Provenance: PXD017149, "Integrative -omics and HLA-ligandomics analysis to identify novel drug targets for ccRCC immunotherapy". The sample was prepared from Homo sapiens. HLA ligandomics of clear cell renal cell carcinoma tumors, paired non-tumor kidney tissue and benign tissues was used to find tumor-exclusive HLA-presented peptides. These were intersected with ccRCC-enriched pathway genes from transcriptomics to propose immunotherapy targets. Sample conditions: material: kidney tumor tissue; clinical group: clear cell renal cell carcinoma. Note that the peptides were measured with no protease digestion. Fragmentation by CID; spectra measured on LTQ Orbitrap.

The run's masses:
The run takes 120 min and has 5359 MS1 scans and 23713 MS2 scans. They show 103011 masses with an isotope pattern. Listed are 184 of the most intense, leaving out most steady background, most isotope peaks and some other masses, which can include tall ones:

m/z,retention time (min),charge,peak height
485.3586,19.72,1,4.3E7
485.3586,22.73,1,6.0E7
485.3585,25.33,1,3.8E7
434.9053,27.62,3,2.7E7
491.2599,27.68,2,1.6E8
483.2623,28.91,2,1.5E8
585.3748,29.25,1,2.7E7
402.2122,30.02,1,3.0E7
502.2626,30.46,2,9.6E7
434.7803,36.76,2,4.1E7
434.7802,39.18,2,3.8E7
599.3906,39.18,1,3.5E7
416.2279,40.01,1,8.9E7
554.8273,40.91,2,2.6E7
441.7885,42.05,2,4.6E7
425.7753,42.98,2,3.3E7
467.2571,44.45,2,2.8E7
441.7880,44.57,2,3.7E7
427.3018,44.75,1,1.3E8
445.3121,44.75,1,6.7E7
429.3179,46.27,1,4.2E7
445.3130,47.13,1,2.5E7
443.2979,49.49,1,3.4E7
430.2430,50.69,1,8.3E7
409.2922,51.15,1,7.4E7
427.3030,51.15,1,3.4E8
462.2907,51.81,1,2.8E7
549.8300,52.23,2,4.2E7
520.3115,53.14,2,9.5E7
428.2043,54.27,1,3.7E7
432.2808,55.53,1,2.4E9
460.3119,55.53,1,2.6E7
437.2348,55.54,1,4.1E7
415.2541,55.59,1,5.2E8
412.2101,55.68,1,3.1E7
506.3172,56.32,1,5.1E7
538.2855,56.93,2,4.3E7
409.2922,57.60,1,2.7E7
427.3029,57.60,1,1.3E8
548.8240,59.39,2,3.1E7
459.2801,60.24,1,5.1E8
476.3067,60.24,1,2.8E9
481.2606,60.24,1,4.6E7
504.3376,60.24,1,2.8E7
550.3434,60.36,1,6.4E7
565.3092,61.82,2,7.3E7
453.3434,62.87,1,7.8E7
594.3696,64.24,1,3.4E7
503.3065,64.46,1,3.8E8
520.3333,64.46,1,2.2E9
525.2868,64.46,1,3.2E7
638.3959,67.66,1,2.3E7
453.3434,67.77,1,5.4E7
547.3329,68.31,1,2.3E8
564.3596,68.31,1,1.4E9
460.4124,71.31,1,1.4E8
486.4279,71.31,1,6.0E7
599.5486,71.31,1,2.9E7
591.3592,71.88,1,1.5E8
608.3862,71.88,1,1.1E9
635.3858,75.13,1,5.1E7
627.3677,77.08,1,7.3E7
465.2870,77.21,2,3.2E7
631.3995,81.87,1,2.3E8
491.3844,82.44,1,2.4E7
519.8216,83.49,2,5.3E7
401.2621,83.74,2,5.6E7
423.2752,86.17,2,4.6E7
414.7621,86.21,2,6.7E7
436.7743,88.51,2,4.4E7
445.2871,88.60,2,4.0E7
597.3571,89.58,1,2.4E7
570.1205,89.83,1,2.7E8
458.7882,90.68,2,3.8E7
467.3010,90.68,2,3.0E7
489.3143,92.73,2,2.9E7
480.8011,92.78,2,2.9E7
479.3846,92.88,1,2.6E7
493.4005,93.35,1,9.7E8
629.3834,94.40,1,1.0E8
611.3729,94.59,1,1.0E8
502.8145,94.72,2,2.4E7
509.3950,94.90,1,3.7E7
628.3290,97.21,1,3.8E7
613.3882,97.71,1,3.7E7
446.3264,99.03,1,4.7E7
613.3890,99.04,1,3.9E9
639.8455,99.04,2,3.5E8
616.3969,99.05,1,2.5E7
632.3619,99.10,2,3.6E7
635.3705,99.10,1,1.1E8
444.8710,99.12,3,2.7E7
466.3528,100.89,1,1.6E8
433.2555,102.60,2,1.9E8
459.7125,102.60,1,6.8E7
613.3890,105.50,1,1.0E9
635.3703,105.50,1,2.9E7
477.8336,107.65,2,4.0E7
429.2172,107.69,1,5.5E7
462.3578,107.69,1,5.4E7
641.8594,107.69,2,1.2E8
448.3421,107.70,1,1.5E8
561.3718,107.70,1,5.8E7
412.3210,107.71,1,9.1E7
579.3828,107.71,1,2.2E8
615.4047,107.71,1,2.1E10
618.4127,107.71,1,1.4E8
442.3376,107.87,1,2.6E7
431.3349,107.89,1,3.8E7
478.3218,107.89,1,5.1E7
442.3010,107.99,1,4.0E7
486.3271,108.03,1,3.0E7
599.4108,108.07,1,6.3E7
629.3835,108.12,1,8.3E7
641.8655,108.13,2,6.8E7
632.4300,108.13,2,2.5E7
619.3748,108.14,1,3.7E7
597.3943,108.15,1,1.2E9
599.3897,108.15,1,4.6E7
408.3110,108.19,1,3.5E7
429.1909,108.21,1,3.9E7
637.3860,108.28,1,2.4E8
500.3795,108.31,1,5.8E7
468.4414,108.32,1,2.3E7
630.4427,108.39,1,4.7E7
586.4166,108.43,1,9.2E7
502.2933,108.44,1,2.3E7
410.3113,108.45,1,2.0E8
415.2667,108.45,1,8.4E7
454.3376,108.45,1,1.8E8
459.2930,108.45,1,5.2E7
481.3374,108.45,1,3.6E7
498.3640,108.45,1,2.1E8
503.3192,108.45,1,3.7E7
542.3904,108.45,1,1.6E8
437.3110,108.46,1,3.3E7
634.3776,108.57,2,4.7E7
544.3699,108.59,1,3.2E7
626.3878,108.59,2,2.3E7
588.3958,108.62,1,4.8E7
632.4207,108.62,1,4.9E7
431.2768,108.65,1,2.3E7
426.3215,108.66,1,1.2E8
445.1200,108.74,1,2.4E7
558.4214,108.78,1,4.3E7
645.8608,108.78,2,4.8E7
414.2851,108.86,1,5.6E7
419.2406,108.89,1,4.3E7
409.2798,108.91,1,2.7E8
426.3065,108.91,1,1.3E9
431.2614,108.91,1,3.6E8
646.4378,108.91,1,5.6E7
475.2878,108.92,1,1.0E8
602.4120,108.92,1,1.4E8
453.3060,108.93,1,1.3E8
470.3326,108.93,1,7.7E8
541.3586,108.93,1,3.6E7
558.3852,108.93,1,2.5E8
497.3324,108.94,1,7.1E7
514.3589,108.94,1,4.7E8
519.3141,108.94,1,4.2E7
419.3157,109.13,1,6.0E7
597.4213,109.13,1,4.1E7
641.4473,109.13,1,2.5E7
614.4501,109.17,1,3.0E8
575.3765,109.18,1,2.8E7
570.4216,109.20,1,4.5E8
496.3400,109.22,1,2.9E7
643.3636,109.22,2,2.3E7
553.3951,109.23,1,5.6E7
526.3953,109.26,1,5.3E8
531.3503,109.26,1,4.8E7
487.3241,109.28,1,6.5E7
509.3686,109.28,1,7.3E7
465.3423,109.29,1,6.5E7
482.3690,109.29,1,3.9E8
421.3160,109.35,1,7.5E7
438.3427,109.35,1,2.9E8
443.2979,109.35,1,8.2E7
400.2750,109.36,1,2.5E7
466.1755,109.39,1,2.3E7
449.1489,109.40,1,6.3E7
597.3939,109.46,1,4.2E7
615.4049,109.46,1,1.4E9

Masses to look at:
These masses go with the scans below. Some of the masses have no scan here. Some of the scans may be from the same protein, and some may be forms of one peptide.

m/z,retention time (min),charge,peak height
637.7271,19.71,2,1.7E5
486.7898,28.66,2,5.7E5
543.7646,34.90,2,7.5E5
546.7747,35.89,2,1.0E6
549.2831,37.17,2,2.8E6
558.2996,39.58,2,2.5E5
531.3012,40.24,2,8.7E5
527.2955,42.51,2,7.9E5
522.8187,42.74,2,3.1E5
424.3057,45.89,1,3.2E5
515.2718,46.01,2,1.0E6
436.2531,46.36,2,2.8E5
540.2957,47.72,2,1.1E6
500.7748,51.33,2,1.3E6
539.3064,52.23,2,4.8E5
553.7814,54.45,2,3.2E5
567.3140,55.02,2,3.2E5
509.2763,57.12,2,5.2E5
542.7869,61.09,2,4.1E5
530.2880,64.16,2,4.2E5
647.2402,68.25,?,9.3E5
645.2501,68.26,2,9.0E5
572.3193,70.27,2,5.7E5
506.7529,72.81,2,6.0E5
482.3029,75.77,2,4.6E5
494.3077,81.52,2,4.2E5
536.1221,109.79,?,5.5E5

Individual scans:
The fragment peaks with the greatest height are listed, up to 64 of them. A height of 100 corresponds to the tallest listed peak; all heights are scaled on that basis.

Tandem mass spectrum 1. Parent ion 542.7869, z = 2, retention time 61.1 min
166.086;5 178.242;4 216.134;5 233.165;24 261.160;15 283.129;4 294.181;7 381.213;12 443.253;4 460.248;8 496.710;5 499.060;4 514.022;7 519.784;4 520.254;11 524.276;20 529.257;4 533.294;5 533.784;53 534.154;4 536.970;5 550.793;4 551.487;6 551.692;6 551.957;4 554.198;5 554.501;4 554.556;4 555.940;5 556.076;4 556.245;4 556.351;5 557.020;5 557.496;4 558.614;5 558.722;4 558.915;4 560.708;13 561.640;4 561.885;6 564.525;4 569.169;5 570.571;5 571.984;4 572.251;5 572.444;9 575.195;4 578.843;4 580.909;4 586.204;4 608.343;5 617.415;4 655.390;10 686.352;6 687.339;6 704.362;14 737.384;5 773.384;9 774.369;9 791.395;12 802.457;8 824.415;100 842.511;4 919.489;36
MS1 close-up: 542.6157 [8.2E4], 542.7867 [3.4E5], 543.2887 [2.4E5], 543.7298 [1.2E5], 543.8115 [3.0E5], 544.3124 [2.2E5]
Fragment annotation:
mz,ion
166.086,y1 +F
294.181,y2 +K
381.213,y3 +S
608.343,y5 +NI
737.384,y6 +E
824.415,y7 +S
261.160,b2 +FL
704.362,b6
791.395,b7 +S
919.489,b8 +K
460.248,b8++
686.352,b6-H2O
687.339,b6-NH3
773.384,b7-H2O
774.369,b7-NH3
233.165,a2
533.784,parent-H2O++
216.134,internal SK
Candidate: FLSENISKF - 99%
From: Endothelial PAS domain-containing protein 1 (EPAS1, Q99814)

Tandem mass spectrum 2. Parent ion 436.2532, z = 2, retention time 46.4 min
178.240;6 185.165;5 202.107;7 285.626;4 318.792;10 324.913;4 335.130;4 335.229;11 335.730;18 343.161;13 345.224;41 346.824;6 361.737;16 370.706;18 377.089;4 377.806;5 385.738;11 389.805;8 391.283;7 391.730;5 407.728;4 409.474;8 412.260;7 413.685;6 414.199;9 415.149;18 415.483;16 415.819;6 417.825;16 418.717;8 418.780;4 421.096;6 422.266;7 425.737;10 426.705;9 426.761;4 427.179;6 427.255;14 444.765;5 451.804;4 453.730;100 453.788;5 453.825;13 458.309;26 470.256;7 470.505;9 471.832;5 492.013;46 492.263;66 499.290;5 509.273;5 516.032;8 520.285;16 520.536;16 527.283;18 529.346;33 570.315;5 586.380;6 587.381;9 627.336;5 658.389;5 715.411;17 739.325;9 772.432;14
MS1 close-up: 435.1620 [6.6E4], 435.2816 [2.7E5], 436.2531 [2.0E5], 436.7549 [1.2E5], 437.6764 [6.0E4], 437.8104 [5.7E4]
Fragment annotation:
mz,ion
345.224,y3 +GRL
458.309,y4 +L
529.346,y5 +A
658.389,y6 +E
715.411,y7 +G
772.432,y8 +G
343.161,b4
414.199,b5 +A
527.283,b6 +L
370.706,b8++ +GR
509.273,b6-H2O
499.290,a6
Candidate: VGGEALGRL - 99%
From: Hemoglobin subunit beta (HBB, P68871) (or a close relative)

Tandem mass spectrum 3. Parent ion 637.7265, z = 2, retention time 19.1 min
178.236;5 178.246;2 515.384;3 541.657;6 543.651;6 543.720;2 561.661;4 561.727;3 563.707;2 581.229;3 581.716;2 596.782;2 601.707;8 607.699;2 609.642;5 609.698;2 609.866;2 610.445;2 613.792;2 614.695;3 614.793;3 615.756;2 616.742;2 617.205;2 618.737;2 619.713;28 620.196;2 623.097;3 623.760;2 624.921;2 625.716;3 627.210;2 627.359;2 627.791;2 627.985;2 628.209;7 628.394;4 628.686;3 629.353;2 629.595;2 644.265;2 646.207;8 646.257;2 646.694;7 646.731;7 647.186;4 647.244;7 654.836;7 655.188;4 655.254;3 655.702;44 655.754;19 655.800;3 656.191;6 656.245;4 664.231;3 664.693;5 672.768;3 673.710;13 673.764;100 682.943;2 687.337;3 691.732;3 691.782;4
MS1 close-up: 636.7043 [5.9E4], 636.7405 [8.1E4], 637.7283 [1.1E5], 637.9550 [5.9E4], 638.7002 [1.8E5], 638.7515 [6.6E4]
Fragment annotation: none made
Candidate: unidentified

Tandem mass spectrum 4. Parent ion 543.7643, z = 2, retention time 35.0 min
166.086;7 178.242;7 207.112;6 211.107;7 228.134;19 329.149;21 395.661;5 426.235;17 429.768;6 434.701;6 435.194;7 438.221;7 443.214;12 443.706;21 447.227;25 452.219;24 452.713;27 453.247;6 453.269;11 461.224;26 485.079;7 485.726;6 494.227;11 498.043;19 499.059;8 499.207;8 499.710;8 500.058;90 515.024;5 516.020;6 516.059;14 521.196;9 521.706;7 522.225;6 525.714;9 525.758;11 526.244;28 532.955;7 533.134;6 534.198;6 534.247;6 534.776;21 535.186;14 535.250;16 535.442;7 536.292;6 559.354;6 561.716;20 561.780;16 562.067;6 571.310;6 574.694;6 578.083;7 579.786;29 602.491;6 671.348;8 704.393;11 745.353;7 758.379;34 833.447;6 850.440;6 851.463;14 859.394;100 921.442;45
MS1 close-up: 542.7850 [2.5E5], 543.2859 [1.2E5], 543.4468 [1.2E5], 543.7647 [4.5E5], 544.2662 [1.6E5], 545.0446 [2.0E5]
Fragment annotation:
mz,ion
166.086,y1 +F
329.149,y2 +Y
745.353,y6
859.394,y7 +N
494.227,y8++ +Q
228.134,b2 +VQ
671.348,b6
758.379,b7 +S
921.442,b8 +Y
461.224,b8++
211.107,b2-NH3
453.247,b4-NH3
452.219,b8-H2O++
452.713,b8-NH3++
535.250,parent-NH3++
Candidate: VQNKNSSYF - 99%
From: Tubulin beta-4B chain (TUBB4B, P68371) (or a close relative)

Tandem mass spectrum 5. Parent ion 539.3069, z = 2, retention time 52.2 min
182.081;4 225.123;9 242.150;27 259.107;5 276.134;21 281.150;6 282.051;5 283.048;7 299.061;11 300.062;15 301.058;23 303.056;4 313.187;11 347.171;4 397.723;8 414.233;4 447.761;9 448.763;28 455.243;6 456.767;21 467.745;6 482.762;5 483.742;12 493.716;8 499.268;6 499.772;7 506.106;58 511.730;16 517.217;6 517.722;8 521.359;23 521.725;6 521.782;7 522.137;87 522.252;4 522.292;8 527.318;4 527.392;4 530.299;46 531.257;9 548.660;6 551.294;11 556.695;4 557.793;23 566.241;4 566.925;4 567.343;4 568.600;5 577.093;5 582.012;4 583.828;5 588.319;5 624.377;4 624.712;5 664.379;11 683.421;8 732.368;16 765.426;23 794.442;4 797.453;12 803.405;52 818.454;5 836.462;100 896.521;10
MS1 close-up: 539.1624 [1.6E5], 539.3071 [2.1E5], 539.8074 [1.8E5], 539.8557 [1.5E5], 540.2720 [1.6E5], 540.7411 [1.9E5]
Fragment annotation:
mz,ion
551.294,y4
664.379,y5 +I
765.426,y6 +T
836.462,y7 +A
482.762,y8++ +Q
242.150,b2 +IQ
313.187,b3 +A
414.233,b4 +T
527.318,b5 +I
683.421,b6 +R
456.767,b8++ +TQ
276.134,y2-H2O
818.454,y7-H2O
225.123,b2-NH3
447.761,b8-H2O++
530.299,parent-H2O++
Candidate: IQATIRTQF - 99%
From: ATP-binding cassette sub-family C member 3 (ABCC3, O15438)

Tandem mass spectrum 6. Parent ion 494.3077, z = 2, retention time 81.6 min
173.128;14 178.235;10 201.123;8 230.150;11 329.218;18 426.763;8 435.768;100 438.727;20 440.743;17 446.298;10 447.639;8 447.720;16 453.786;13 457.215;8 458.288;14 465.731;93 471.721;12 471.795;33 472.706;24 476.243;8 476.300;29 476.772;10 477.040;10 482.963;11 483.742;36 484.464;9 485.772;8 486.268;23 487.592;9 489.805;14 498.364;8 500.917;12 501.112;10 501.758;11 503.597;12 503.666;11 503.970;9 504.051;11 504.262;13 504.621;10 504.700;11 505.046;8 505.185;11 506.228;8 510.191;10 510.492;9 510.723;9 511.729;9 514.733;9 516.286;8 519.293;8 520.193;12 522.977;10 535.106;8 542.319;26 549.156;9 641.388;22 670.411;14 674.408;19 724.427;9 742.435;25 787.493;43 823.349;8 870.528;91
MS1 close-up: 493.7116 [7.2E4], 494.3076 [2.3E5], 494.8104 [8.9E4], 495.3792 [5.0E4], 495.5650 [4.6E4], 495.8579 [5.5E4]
Fragment annotation:
mz,ion
446.298,y4
674.408,y6 +DI
787.493,y7 +L
201.123,b2 +SI
542.319,b5 +LDI
641.388,b6 +V
742.435,b7 +T
870.528,b8 +K
435.768,b8++
329.218,y3-H2O
724.427,b7-H2O
426.763,b8-H2O++
173.128,a2
Candidate: SILDIVTKV - 99%
From: Raftlin-2 (RFTN2, Q52LD8)

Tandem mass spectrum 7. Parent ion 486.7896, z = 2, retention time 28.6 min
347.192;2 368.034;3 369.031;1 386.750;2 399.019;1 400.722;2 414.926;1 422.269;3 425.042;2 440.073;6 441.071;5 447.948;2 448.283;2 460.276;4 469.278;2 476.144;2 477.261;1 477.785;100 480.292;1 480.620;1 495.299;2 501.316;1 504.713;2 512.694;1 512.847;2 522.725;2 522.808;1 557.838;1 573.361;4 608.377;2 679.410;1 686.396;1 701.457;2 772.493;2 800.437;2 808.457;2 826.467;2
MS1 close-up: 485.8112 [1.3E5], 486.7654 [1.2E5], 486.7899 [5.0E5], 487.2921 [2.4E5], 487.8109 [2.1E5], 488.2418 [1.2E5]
Fragment annotation:
mz,ion
347.192,y3 +AEK
460.276,y4 +L
573.361,y5 +I
701.457,y6 +K
772.493,y7 +A
386.750,y7++
422.269,y8++ +A
826.467,b8
608.377,b6-H2O
679.410,b7-H2O
808.457,b8-H2O
477.785,parent-H2O++
Candidate: EAAKILAEK - 99%
From: MAP7 domain-containing protein 2 (MAP7D2, Q96T17)

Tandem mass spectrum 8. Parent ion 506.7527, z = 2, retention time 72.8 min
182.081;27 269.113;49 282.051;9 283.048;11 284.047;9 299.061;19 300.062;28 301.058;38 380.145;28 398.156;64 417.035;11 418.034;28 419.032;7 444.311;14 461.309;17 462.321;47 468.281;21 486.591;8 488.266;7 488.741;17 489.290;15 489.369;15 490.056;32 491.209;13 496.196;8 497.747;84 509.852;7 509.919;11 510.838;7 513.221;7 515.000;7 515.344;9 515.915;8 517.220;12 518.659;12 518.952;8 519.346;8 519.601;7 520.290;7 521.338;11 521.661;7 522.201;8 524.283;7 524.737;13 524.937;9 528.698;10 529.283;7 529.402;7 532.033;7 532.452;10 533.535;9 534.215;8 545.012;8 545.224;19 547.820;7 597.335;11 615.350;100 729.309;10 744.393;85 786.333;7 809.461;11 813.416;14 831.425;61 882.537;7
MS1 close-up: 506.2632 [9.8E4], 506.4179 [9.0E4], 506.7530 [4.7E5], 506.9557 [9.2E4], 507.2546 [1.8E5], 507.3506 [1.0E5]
Fragment annotation:
mz,ion
182.081,y1 +Y
269.113,y2 +S
398.156,y3 +E
545.224,y4 +F
729.309,y6 +PS
786.333,y7 +G
468.281,b5
615.350,b6 +F
744.393,b7 +E
831.425,b8 +S
380.145,y3-H2O
597.335,b6-H2O
813.416,b8-H2O
497.747,parent-H2O++
Candidate: LLGPSFESY - 99%
From: Endothelial PAS domain-containing protein 1 (EPAS1, Q99814)

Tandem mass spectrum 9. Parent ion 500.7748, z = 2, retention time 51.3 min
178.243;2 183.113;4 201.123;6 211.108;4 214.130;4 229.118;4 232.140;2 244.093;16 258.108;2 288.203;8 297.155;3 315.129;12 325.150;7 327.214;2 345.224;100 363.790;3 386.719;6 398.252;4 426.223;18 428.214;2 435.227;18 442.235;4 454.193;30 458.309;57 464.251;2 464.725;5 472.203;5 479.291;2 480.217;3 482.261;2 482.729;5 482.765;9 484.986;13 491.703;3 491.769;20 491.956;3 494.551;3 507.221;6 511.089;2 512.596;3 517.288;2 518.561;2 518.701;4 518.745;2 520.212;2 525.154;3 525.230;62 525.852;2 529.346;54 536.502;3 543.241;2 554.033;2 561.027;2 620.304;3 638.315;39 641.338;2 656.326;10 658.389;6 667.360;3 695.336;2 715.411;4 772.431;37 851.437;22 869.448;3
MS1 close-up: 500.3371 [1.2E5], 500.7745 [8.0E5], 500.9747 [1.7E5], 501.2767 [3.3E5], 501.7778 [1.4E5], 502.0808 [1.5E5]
Relative to scan 2, the neutral mass is about 129.04 Da heavier. Shared peaks include scan 2's y3, y4, y5, y6, y7 and y8. Moved by the same mass, divided by the ion's charge: scan 2's b4 to 472.203 (b5 here), b5 to 543.241 (b6 here), b6 to 656.326 (b7 here), b8++ to 435.227 (b9++ here).
Fragment annotation:
mz,ion
288.203,y2 +RL
345.224,y3 +G
458.309,y4 +L
529.346,y5 +A
658.389,y6 +E
715.411,y7 +G
772.431,y8 +G
386.719,y8++
229.118,b2 +EV
472.203,b5 +GGE
543.241,b6 +A
656.326,b7 +L
869.448,b9 +GR
435.227,b9++
327.214,y3-H2O
211.108,b2-H2O
325.150,b4-H2O
454.193,b5-H2O
525.230,b6-H2O
638.315,b7-H2O
695.336,b8-H2O
851.437,b9-H2O
426.223,b9-H2O++
201.123,a2
491.769,parent-H2O++
214.130,internal GR
244.093,internal GGE
258.108,internal GEA
315.129,internal GGEA
398.252,internal ALGR
Candidate: EVGGEALGRL - 99%
From: Hemoglobin subunit beta (HBB, P68871) (or a close relative)

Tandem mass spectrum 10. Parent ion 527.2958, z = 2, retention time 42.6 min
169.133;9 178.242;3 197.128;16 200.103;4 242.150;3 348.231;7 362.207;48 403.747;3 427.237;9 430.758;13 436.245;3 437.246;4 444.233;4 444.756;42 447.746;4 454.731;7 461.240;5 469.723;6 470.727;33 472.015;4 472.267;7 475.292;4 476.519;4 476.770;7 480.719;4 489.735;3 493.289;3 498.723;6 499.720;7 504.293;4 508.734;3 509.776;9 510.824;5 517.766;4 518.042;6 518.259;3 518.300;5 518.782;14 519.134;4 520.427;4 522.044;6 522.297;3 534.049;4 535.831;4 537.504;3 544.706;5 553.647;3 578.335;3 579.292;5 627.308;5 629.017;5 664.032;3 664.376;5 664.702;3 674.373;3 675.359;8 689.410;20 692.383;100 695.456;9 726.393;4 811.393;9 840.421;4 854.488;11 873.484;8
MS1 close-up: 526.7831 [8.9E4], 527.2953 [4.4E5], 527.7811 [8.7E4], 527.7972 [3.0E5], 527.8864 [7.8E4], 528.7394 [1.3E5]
Fragment annotation:
mz,ion
362.207,y3 +PVF
475.292,y4 +I
726.393,y6 +NH
854.488,y7 +K
200.103,b2 +AQ
692.383,b6
444.756,b8++ +PV
674.373,b6-H2O
675.359,b6-NH3
436.245,b8-NH3++
518.782,parent-NH3++
169.133,internal PV-CO
197.128,internal PV
493.289,internal KNHI
Candidate: AQKNHIPVF - 99%
From: Deoxyhypusine synthase (DHPS, P49366)

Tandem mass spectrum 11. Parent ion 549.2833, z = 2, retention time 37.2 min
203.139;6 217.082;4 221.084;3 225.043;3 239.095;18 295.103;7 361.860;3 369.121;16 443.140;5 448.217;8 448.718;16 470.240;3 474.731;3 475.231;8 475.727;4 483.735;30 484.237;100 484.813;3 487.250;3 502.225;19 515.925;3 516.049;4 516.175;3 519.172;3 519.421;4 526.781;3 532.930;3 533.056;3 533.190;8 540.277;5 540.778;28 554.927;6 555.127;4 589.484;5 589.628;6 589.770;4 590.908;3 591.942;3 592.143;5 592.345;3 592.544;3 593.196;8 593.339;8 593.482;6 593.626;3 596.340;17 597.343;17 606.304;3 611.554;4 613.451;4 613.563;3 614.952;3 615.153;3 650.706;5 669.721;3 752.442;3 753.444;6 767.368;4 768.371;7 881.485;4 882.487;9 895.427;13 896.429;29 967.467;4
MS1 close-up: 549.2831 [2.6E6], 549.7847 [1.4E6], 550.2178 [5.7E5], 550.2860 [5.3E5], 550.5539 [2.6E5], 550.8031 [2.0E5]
Fragment annotation:
mz,ion
203.139,y2 +AL
596.340,y6
752.442,y7 +R
881.485,y8 +E
217.082,b2 +SE
502.225,b4 +ER
767.368,b7 +PPA
895.427,b8 +Q
448.217,b8++
483.735,b9++ +A
474.731,b9-H2O++
540.277,parent-H2O++
Candidate: SEERPPAQAL - 99%
From: Microtubule-associated protein 4 (MAP4, P27816)

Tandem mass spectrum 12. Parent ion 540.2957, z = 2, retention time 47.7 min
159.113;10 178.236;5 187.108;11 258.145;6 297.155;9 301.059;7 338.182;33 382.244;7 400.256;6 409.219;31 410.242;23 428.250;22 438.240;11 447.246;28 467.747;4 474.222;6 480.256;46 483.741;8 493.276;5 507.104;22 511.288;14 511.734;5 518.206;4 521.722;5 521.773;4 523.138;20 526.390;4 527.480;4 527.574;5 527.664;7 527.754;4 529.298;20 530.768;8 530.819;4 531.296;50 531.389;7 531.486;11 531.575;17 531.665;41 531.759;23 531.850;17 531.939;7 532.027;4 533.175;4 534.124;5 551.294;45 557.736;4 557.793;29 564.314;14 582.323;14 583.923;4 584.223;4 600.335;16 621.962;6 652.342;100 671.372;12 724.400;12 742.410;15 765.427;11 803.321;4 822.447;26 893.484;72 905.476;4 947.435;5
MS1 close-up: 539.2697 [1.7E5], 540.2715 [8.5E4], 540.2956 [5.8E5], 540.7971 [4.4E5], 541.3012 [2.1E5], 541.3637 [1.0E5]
Fragment annotation:
mz,ion
338.182,y2 +YR
409.219,y3 +A
480.256,y4 +A
551.294,y5 +A
652.342,y6 +T
765.427,y7 +L
822.447,y8 +G
893.484,y9 +A
447.246,y9++
187.108,b2 +SV
258.145,b3 +A
428.250,b5 +GL
529.298,b6 +T
600.335,b7 +A
671.372,b8 +A
742.410,b9 +A
905.476,b10 +Y
438.240,y9-H2O++
297.155,b4-H2O
410.242,b5-H2O
511.288,b6-H2O
582.323,b7-H2O
724.400,b9-H2O
159.113,a2
400.256,a5
531.296,parent-H2O++
Candidate: SVAGLTAAAYR - 99%
From: NADH dehydrogenase [ubiquinone] 1 alpha subcomplex subunit 11 (NDUFA11, Q86Y39)

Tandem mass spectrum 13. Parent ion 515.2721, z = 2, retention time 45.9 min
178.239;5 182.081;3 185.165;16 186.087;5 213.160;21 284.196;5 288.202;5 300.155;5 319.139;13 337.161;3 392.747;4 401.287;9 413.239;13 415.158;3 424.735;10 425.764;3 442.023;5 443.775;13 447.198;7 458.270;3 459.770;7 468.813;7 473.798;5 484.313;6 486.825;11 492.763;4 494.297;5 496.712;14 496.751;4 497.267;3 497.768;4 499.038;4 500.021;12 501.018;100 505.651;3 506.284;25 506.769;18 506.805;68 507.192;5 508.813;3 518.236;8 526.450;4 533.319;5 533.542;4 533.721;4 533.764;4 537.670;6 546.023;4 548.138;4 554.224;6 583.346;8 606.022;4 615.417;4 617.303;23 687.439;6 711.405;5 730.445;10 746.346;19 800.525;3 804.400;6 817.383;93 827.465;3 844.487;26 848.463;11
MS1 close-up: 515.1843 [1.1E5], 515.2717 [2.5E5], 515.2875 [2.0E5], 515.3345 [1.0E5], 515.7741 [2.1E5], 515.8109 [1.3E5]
Fragment annotation:
mz,ion
182.081,y1 +Y
319.139,y2 +H
447.198,y3 +Q
518.236,y4 +A
617.303,y5 +V
746.346,y6 +E
817.383,y7 +A
213.160,b2 +VL
284.196,b3 +A
413.239,b4 +E
583.346,b6 +VA
711.405,b7 +Q
848.463,b8 +H
424.735,b8++
494.297,b5-H2O
185.165,a2
300.155,internal AEV
337.161,internal AQH
Candidate: VLAEVAQHY - 99%
From: Ras GTPase-activating-like protein IQGAP1 (IQGAP1, P46940)

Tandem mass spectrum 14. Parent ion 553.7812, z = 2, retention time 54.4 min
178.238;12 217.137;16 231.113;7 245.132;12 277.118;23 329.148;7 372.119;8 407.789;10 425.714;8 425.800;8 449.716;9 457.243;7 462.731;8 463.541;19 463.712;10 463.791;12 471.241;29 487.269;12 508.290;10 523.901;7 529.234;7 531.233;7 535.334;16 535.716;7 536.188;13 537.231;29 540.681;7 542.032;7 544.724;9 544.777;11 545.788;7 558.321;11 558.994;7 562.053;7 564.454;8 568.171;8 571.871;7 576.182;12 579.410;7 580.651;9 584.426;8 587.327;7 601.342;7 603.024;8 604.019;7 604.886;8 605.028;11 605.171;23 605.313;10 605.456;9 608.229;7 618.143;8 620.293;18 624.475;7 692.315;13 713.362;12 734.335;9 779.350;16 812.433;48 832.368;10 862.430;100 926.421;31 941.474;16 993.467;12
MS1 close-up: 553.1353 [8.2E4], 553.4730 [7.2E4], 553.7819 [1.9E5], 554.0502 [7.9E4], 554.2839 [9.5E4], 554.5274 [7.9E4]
Fragment annotation:
mz,ion
620.293,y5
734.335,y6 +N
862.430,y7 +K
993.467,y8 +M
245.132,b2 +IM
487.269,b4 +KN
713.362,b6 +PE
812.433,b7 +V
941.474,b8 +E
471.241,b8++
277.118,y2-H2O
462.731,b8-NH3++
217.137,a2
544.777,parent-H2O++
Candidate: IMKNPEVEF - 99%
From: DNA-directed RNA polymerases I and III subunit RPAC2 (POLR1D, P0DPB6)

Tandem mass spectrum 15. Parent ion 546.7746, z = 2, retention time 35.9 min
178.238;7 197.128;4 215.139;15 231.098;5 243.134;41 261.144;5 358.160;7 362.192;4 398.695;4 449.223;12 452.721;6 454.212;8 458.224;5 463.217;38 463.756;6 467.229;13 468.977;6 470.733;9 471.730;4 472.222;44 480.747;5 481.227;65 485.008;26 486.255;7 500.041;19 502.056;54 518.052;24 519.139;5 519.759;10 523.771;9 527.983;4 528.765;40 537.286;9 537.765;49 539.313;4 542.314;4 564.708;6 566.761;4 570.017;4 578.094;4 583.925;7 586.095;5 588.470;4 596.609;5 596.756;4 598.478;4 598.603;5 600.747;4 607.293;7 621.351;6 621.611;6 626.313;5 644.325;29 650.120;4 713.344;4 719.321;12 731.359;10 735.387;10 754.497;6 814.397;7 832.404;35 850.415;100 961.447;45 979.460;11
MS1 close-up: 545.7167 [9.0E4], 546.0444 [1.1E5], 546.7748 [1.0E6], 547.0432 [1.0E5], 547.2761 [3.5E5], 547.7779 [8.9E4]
Fragment annotation:
mz,ion
261.144,y2 +EL
362.192,y3 +T
449.223,y4 +S
607.293,y6 +GT
735.387,y7 +K
850.415,y8 +D
979.460,y9 +E
243.134,b2 +LE
358.160,b3 +D
486.255,b4 +K
644.325,b6 +GT
731.359,b7 +S
832.404,b8 +T
961.447,b9 +E
481.227,b9++
626.313,b6-H2O
713.344,b7-H2O
814.397,b8-H2O
472.222,b9-H2O++
215.139,a2
537.765,parent-H2O++
231.098,internal TE
Candidate: LEDKGTSTEL - 99%
From: Cell cycle progression protein 1 (CCPG1, Q9ULG6)

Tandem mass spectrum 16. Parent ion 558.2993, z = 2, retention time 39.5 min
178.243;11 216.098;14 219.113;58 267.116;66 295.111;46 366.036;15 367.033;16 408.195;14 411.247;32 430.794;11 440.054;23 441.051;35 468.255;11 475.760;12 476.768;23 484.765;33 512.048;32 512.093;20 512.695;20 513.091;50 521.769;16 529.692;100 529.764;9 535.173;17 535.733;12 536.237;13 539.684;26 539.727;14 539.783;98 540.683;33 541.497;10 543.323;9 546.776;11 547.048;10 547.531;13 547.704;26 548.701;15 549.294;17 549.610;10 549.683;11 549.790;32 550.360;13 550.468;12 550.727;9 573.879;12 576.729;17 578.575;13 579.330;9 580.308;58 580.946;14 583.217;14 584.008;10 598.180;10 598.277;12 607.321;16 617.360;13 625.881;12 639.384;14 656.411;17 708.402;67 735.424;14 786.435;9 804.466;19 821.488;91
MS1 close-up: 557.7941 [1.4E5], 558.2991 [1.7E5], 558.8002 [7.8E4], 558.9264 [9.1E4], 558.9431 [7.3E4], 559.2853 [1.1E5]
Fragment annotation:
mz,ion
580.308,y5
708.402,y6 +K
821.488,y7 +I
411.247,y7++
476.768,y8++ +M
295.111,b2 +YM
408.195,b3 +I
607.321,b5 +KA
735.424,b6 +K
475.760,b8++ +SQ
804.466,y7-NH3
468.255,y8-NH3++
267.116,a2
579.330,a5
549.294,parent-H2O++
549.790,parent-NH3++
Candidate: YMIKAKSQF - 99%
From: AP-1 complex subunit mu-1 (AP1M1, Q9BXS5)

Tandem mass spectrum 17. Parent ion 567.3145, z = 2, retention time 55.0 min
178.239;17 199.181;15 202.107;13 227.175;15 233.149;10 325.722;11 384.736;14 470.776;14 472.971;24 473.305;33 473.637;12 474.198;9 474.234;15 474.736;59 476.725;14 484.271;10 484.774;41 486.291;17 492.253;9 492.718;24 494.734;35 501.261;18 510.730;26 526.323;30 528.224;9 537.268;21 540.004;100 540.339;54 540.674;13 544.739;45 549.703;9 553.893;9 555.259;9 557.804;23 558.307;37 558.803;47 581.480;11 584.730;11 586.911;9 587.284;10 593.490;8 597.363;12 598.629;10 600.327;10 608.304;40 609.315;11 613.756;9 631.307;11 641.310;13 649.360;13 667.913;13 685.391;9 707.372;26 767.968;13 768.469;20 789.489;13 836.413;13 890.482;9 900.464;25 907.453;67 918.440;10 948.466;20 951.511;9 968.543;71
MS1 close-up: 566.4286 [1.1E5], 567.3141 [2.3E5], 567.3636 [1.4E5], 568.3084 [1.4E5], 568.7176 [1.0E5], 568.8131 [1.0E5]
Fragment annotation:
mz,ion
537.268,y4
608.304,y5 +A
707.372,y6 +V
836.413,y7 +E
907.453,y8 +A
227.175,b2 +II
526.323,b5 +AEV
597.363,b6 +A
968.543,b9 +KNE
484.774,b9++
951.511,b9-NH3
199.181,a2
558.307,parent-H2O++
558.803,parent-NH3++
Candidate: IIAEVAKNEF - 99%
From: Rap1 GTPase-GDP dissociation stimulator 1 (RAP1GDS1, P52306)

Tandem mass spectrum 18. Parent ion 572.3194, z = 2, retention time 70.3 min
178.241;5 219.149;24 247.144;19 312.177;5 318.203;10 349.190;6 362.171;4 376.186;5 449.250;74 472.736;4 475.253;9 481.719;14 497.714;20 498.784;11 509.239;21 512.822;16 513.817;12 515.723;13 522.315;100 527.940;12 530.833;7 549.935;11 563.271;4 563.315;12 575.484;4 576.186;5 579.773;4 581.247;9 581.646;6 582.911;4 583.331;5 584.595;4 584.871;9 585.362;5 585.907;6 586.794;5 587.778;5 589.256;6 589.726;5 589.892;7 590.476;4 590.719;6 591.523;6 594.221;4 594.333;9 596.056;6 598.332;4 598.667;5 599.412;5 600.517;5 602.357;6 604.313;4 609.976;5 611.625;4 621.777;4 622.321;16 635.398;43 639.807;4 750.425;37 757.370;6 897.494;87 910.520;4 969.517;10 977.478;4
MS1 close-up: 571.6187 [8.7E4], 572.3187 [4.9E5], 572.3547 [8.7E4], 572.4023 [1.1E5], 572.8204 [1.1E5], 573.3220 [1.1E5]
Fragment annotation:
mz,ion
312.177,y2 +HR
522.315,y4 +PI
635.398,y5 +L
318.203,y5++
750.425,y6 +D
897.494,y7 +F
449.250,y7++
498.784,y8++ +V
247.144,b2 +FV
509.239,b4 +FD
622.321,b5 +L
969.517,b8 +PIH
604.313,b5-H2O
219.149,a2
594.333,a5
563.315,parent-H2O++
362.171,internal VFD
376.186,internal FDL
475.253,internal VFDL
Candidate: FVFDLPIHR - 99%
From: Guanylate-binding protein 3 (GBP3, Q9H0R5)

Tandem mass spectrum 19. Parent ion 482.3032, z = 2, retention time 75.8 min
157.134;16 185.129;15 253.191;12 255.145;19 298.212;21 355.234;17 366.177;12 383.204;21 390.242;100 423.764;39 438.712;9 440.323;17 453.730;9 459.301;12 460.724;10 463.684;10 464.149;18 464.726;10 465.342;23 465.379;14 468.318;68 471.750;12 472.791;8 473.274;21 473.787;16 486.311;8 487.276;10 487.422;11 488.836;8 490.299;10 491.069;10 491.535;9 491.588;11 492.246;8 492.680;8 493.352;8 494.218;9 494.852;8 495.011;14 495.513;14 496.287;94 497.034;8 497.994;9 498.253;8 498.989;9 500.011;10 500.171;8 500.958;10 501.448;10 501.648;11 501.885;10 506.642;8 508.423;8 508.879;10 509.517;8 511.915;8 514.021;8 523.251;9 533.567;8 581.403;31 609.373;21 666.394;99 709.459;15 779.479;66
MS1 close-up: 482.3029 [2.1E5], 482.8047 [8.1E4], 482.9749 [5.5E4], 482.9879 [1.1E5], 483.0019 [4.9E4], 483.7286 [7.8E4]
Fragment annotation:
mz,ion
255.145,y2 +HV
383.204,y3 +Q
496.287,y4 +L
609.373,y5 +I
666.394,y6 +G
779.479,y7 +L
390.242,y7++
185.129,b2 +AL
298.212,b3 +L
355.234,b4 +G
468.318,b5 +I
581.403,b6 +L
709.459,b7 +Q
423.764,b8++ +H
366.177,y3-NH3
157.134,a2
440.323,a5
473.787,parent-NH3++
Candidate: ALLGILQHV - 99%
From: NudC domain-containing protein 3 (NUDCD3, Q8IVD9)

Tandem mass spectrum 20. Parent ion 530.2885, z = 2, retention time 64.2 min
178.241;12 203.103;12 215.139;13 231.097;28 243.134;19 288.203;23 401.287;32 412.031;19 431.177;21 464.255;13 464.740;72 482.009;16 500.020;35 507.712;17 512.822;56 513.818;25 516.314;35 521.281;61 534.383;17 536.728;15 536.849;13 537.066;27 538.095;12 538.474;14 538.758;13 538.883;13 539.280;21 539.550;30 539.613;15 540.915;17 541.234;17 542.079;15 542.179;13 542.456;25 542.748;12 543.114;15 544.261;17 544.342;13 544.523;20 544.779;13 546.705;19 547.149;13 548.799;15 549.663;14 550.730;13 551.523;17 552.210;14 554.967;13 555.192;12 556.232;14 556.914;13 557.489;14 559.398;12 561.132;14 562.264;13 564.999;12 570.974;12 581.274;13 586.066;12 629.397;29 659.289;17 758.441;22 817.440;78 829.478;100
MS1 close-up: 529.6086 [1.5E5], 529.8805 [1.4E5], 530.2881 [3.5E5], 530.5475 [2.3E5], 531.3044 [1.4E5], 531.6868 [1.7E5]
Fragment annotation:
mz,ion
288.203,y2 +RL
401.287,y3 +I
516.314,y4 +D
629.397,y5 +I
758.441,y6 +E
829.478,y7 +A
231.097,b2 +TE
431.177,b4 +AE
544.261,b5 +I
659.289,b6 +D
464.740,b8++ +IR
203.103,a2
521.281,parent-H2O++
Candidate: TEAEIDIRL - 99%
From: Protein MON2 homolog (MON2, Q7Z3U7)

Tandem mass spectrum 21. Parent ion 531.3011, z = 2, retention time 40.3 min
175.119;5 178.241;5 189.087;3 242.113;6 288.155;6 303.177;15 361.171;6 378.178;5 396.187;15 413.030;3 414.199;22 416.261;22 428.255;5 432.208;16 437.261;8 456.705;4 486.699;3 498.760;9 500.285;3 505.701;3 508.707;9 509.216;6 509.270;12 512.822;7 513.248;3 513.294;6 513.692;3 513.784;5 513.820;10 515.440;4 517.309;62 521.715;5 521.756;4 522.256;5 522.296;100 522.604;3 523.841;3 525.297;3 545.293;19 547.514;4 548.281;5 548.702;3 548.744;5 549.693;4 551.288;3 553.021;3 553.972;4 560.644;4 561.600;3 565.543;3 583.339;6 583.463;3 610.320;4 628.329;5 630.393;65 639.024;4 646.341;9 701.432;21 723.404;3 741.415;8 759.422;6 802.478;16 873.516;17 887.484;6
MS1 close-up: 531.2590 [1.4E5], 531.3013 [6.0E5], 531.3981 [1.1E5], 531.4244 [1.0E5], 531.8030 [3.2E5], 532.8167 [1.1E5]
Fragment annotation:
mz,ion
175.119,y1 +R
303.177,y2 +Q
416.261,y3 +I
517.309,y4 +T
630.393,y5 +I
701.432,y6 +A
802.478,y7 +T
873.516,y8 +A
437.261,y8++
189.087,b2 +ST
361.171,b4 +AT
432.208,b5 +A
545.293,b6 +I
646.341,b7 +T
759.422,b8 +I
887.484,b9 +Q
500.285,y4-NH3
428.255,y8-H2O++
242.113,b3-H2O
414.199,b5-H2O
628.329,b7-H2O
741.415,b8-H2O
522.296,parent-H2O++
Candidate: STATAITIQR - 99%
From: Ferroportin (SLC40A1, Q9NP59)

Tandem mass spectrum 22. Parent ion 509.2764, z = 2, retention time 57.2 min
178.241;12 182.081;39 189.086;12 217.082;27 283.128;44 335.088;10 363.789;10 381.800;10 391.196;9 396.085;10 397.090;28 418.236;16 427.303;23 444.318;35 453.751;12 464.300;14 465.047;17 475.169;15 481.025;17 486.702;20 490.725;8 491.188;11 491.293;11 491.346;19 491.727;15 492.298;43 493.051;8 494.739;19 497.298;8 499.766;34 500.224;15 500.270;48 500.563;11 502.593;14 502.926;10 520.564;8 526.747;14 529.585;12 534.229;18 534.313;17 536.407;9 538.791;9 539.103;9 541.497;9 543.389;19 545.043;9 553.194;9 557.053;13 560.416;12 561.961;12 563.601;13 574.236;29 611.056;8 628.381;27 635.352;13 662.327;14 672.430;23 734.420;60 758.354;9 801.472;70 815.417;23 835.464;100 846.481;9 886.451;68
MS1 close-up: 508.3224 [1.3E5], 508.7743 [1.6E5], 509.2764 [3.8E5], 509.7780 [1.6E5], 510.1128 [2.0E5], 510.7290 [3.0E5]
Fragment annotation:
mz,ion
444.318,y4
543.389,y5 +V
672.430,y6 +E
801.472,y7 +E
217.082,b2 +SE
475.169,b4 +EE
574.236,b5 +V
815.417,b7 +KL
886.451,b8 +A
189.086,a2
500.270,parent-H2O++
Candidate: SEEEVKLAL - 99%
From: Heterogeneous nuclear ribonucleoprotein H2 (HNRNPH2, P55795)

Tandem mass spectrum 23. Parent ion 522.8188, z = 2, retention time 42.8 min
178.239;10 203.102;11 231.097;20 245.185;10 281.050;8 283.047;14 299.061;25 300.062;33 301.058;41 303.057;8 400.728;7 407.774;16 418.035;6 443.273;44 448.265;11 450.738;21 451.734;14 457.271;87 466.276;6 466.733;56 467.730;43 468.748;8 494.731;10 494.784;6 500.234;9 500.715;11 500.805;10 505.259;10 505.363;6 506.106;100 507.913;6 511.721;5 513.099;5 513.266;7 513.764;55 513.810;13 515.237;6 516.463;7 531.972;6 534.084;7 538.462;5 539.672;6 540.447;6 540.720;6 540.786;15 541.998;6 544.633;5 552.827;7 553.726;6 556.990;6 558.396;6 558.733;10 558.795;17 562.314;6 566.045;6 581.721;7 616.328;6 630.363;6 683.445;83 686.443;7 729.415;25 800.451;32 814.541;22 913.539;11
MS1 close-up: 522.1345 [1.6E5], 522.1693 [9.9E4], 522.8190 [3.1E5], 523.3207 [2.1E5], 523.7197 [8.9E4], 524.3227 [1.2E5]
Fragment annotation:
mz,ion
245.185,y2 +IL
686.443,y6
814.541,y7 +K
407.774,y7++
231.097,b2 +TE
616.328,b5 +KKE
729.415,b6 +I
800.451,b7 +A
400.728,b7++
913.539,b8 +I
457.271,b8++
448.265,b8-H2O++
203.102,a2
513.810,parent-H2O++
Candidate: TEKKEIAIL - 99%
From: Cell cycle progression protein 1 (CCPG1, Q9ULG6)

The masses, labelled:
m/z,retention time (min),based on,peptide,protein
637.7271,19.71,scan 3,unassigned,-
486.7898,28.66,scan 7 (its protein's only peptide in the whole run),EAAKILAEK,MAP7D2 (rests on one peptide)
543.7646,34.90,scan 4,VQNKNSSYF,TUBB4B (or a close relative)
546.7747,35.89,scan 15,LEDKGTSTEL,CCPG1
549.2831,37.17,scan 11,SEERPPAQAL,MAP4
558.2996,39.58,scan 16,YMIKAKSQF,AP1M1
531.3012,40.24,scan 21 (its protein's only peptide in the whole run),STATAITIQR,SLC40A1 (rests on one peptide)
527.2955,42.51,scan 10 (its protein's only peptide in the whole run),AQKNHIPVF,DHPS (rests on one peptide)
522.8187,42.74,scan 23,TEKKEIAIL,CCPG1
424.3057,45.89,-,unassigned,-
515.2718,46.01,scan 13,VLAEVAQHY,IQGAP1
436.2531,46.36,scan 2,VGGEALGRL,HBB (or a close relative)
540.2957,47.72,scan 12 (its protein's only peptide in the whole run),SVAGLTAAAYR,NDUFA11 (rests on one peptide)
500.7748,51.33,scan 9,EVGGEALGRL,HBB (or a close relative)
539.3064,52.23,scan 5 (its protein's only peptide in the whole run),IQATIRTQF,ABCC3 (rests on one peptide)
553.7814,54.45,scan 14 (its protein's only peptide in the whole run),IMKNPEVEF,POLR1D (rests on one peptide)
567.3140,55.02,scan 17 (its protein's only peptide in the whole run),IIAEVAKNEF,RAP1GDS1 (rests on one peptide)
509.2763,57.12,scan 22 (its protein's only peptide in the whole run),SEEEVKLAL,HNRNPH2 (rests on one peptide)
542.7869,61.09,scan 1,FLSENISKF,EPAS1
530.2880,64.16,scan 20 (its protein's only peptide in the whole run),TEAEIDIRL,MON2 (rests on one peptide)
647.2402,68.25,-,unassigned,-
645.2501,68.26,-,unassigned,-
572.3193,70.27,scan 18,FVFDLPIHR,GBP3
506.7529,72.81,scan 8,LLGPSFESY,EPAS1
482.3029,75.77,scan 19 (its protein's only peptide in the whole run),ALLGILQHV,NUDCD3 (rests on one peptide)
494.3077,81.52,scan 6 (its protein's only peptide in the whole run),SILDIVTKV,RFTN2 (rests on one peptide)
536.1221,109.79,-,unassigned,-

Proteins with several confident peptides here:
- Scans 1 and 8: 2 peptides of Endothelial PAS domain-containing protein 1 (EPAS1, Q99814). These scans cover residues 110-118 and 826-834 of its 870 residues.
- Scans 2 and 9: 2 peptides of Hemoglobin subunit beta (HBB, P68871). These scans cover residues 23-32 of its 147 residues. 1 of the peptides could also come from a close relative.
- Scans 15 and 23: 2 peptides of Cell cycle progression protein 1 (CCPG1, Q9ULG6). These scans cover residues 338-347 and 419-427 of its 757 residues.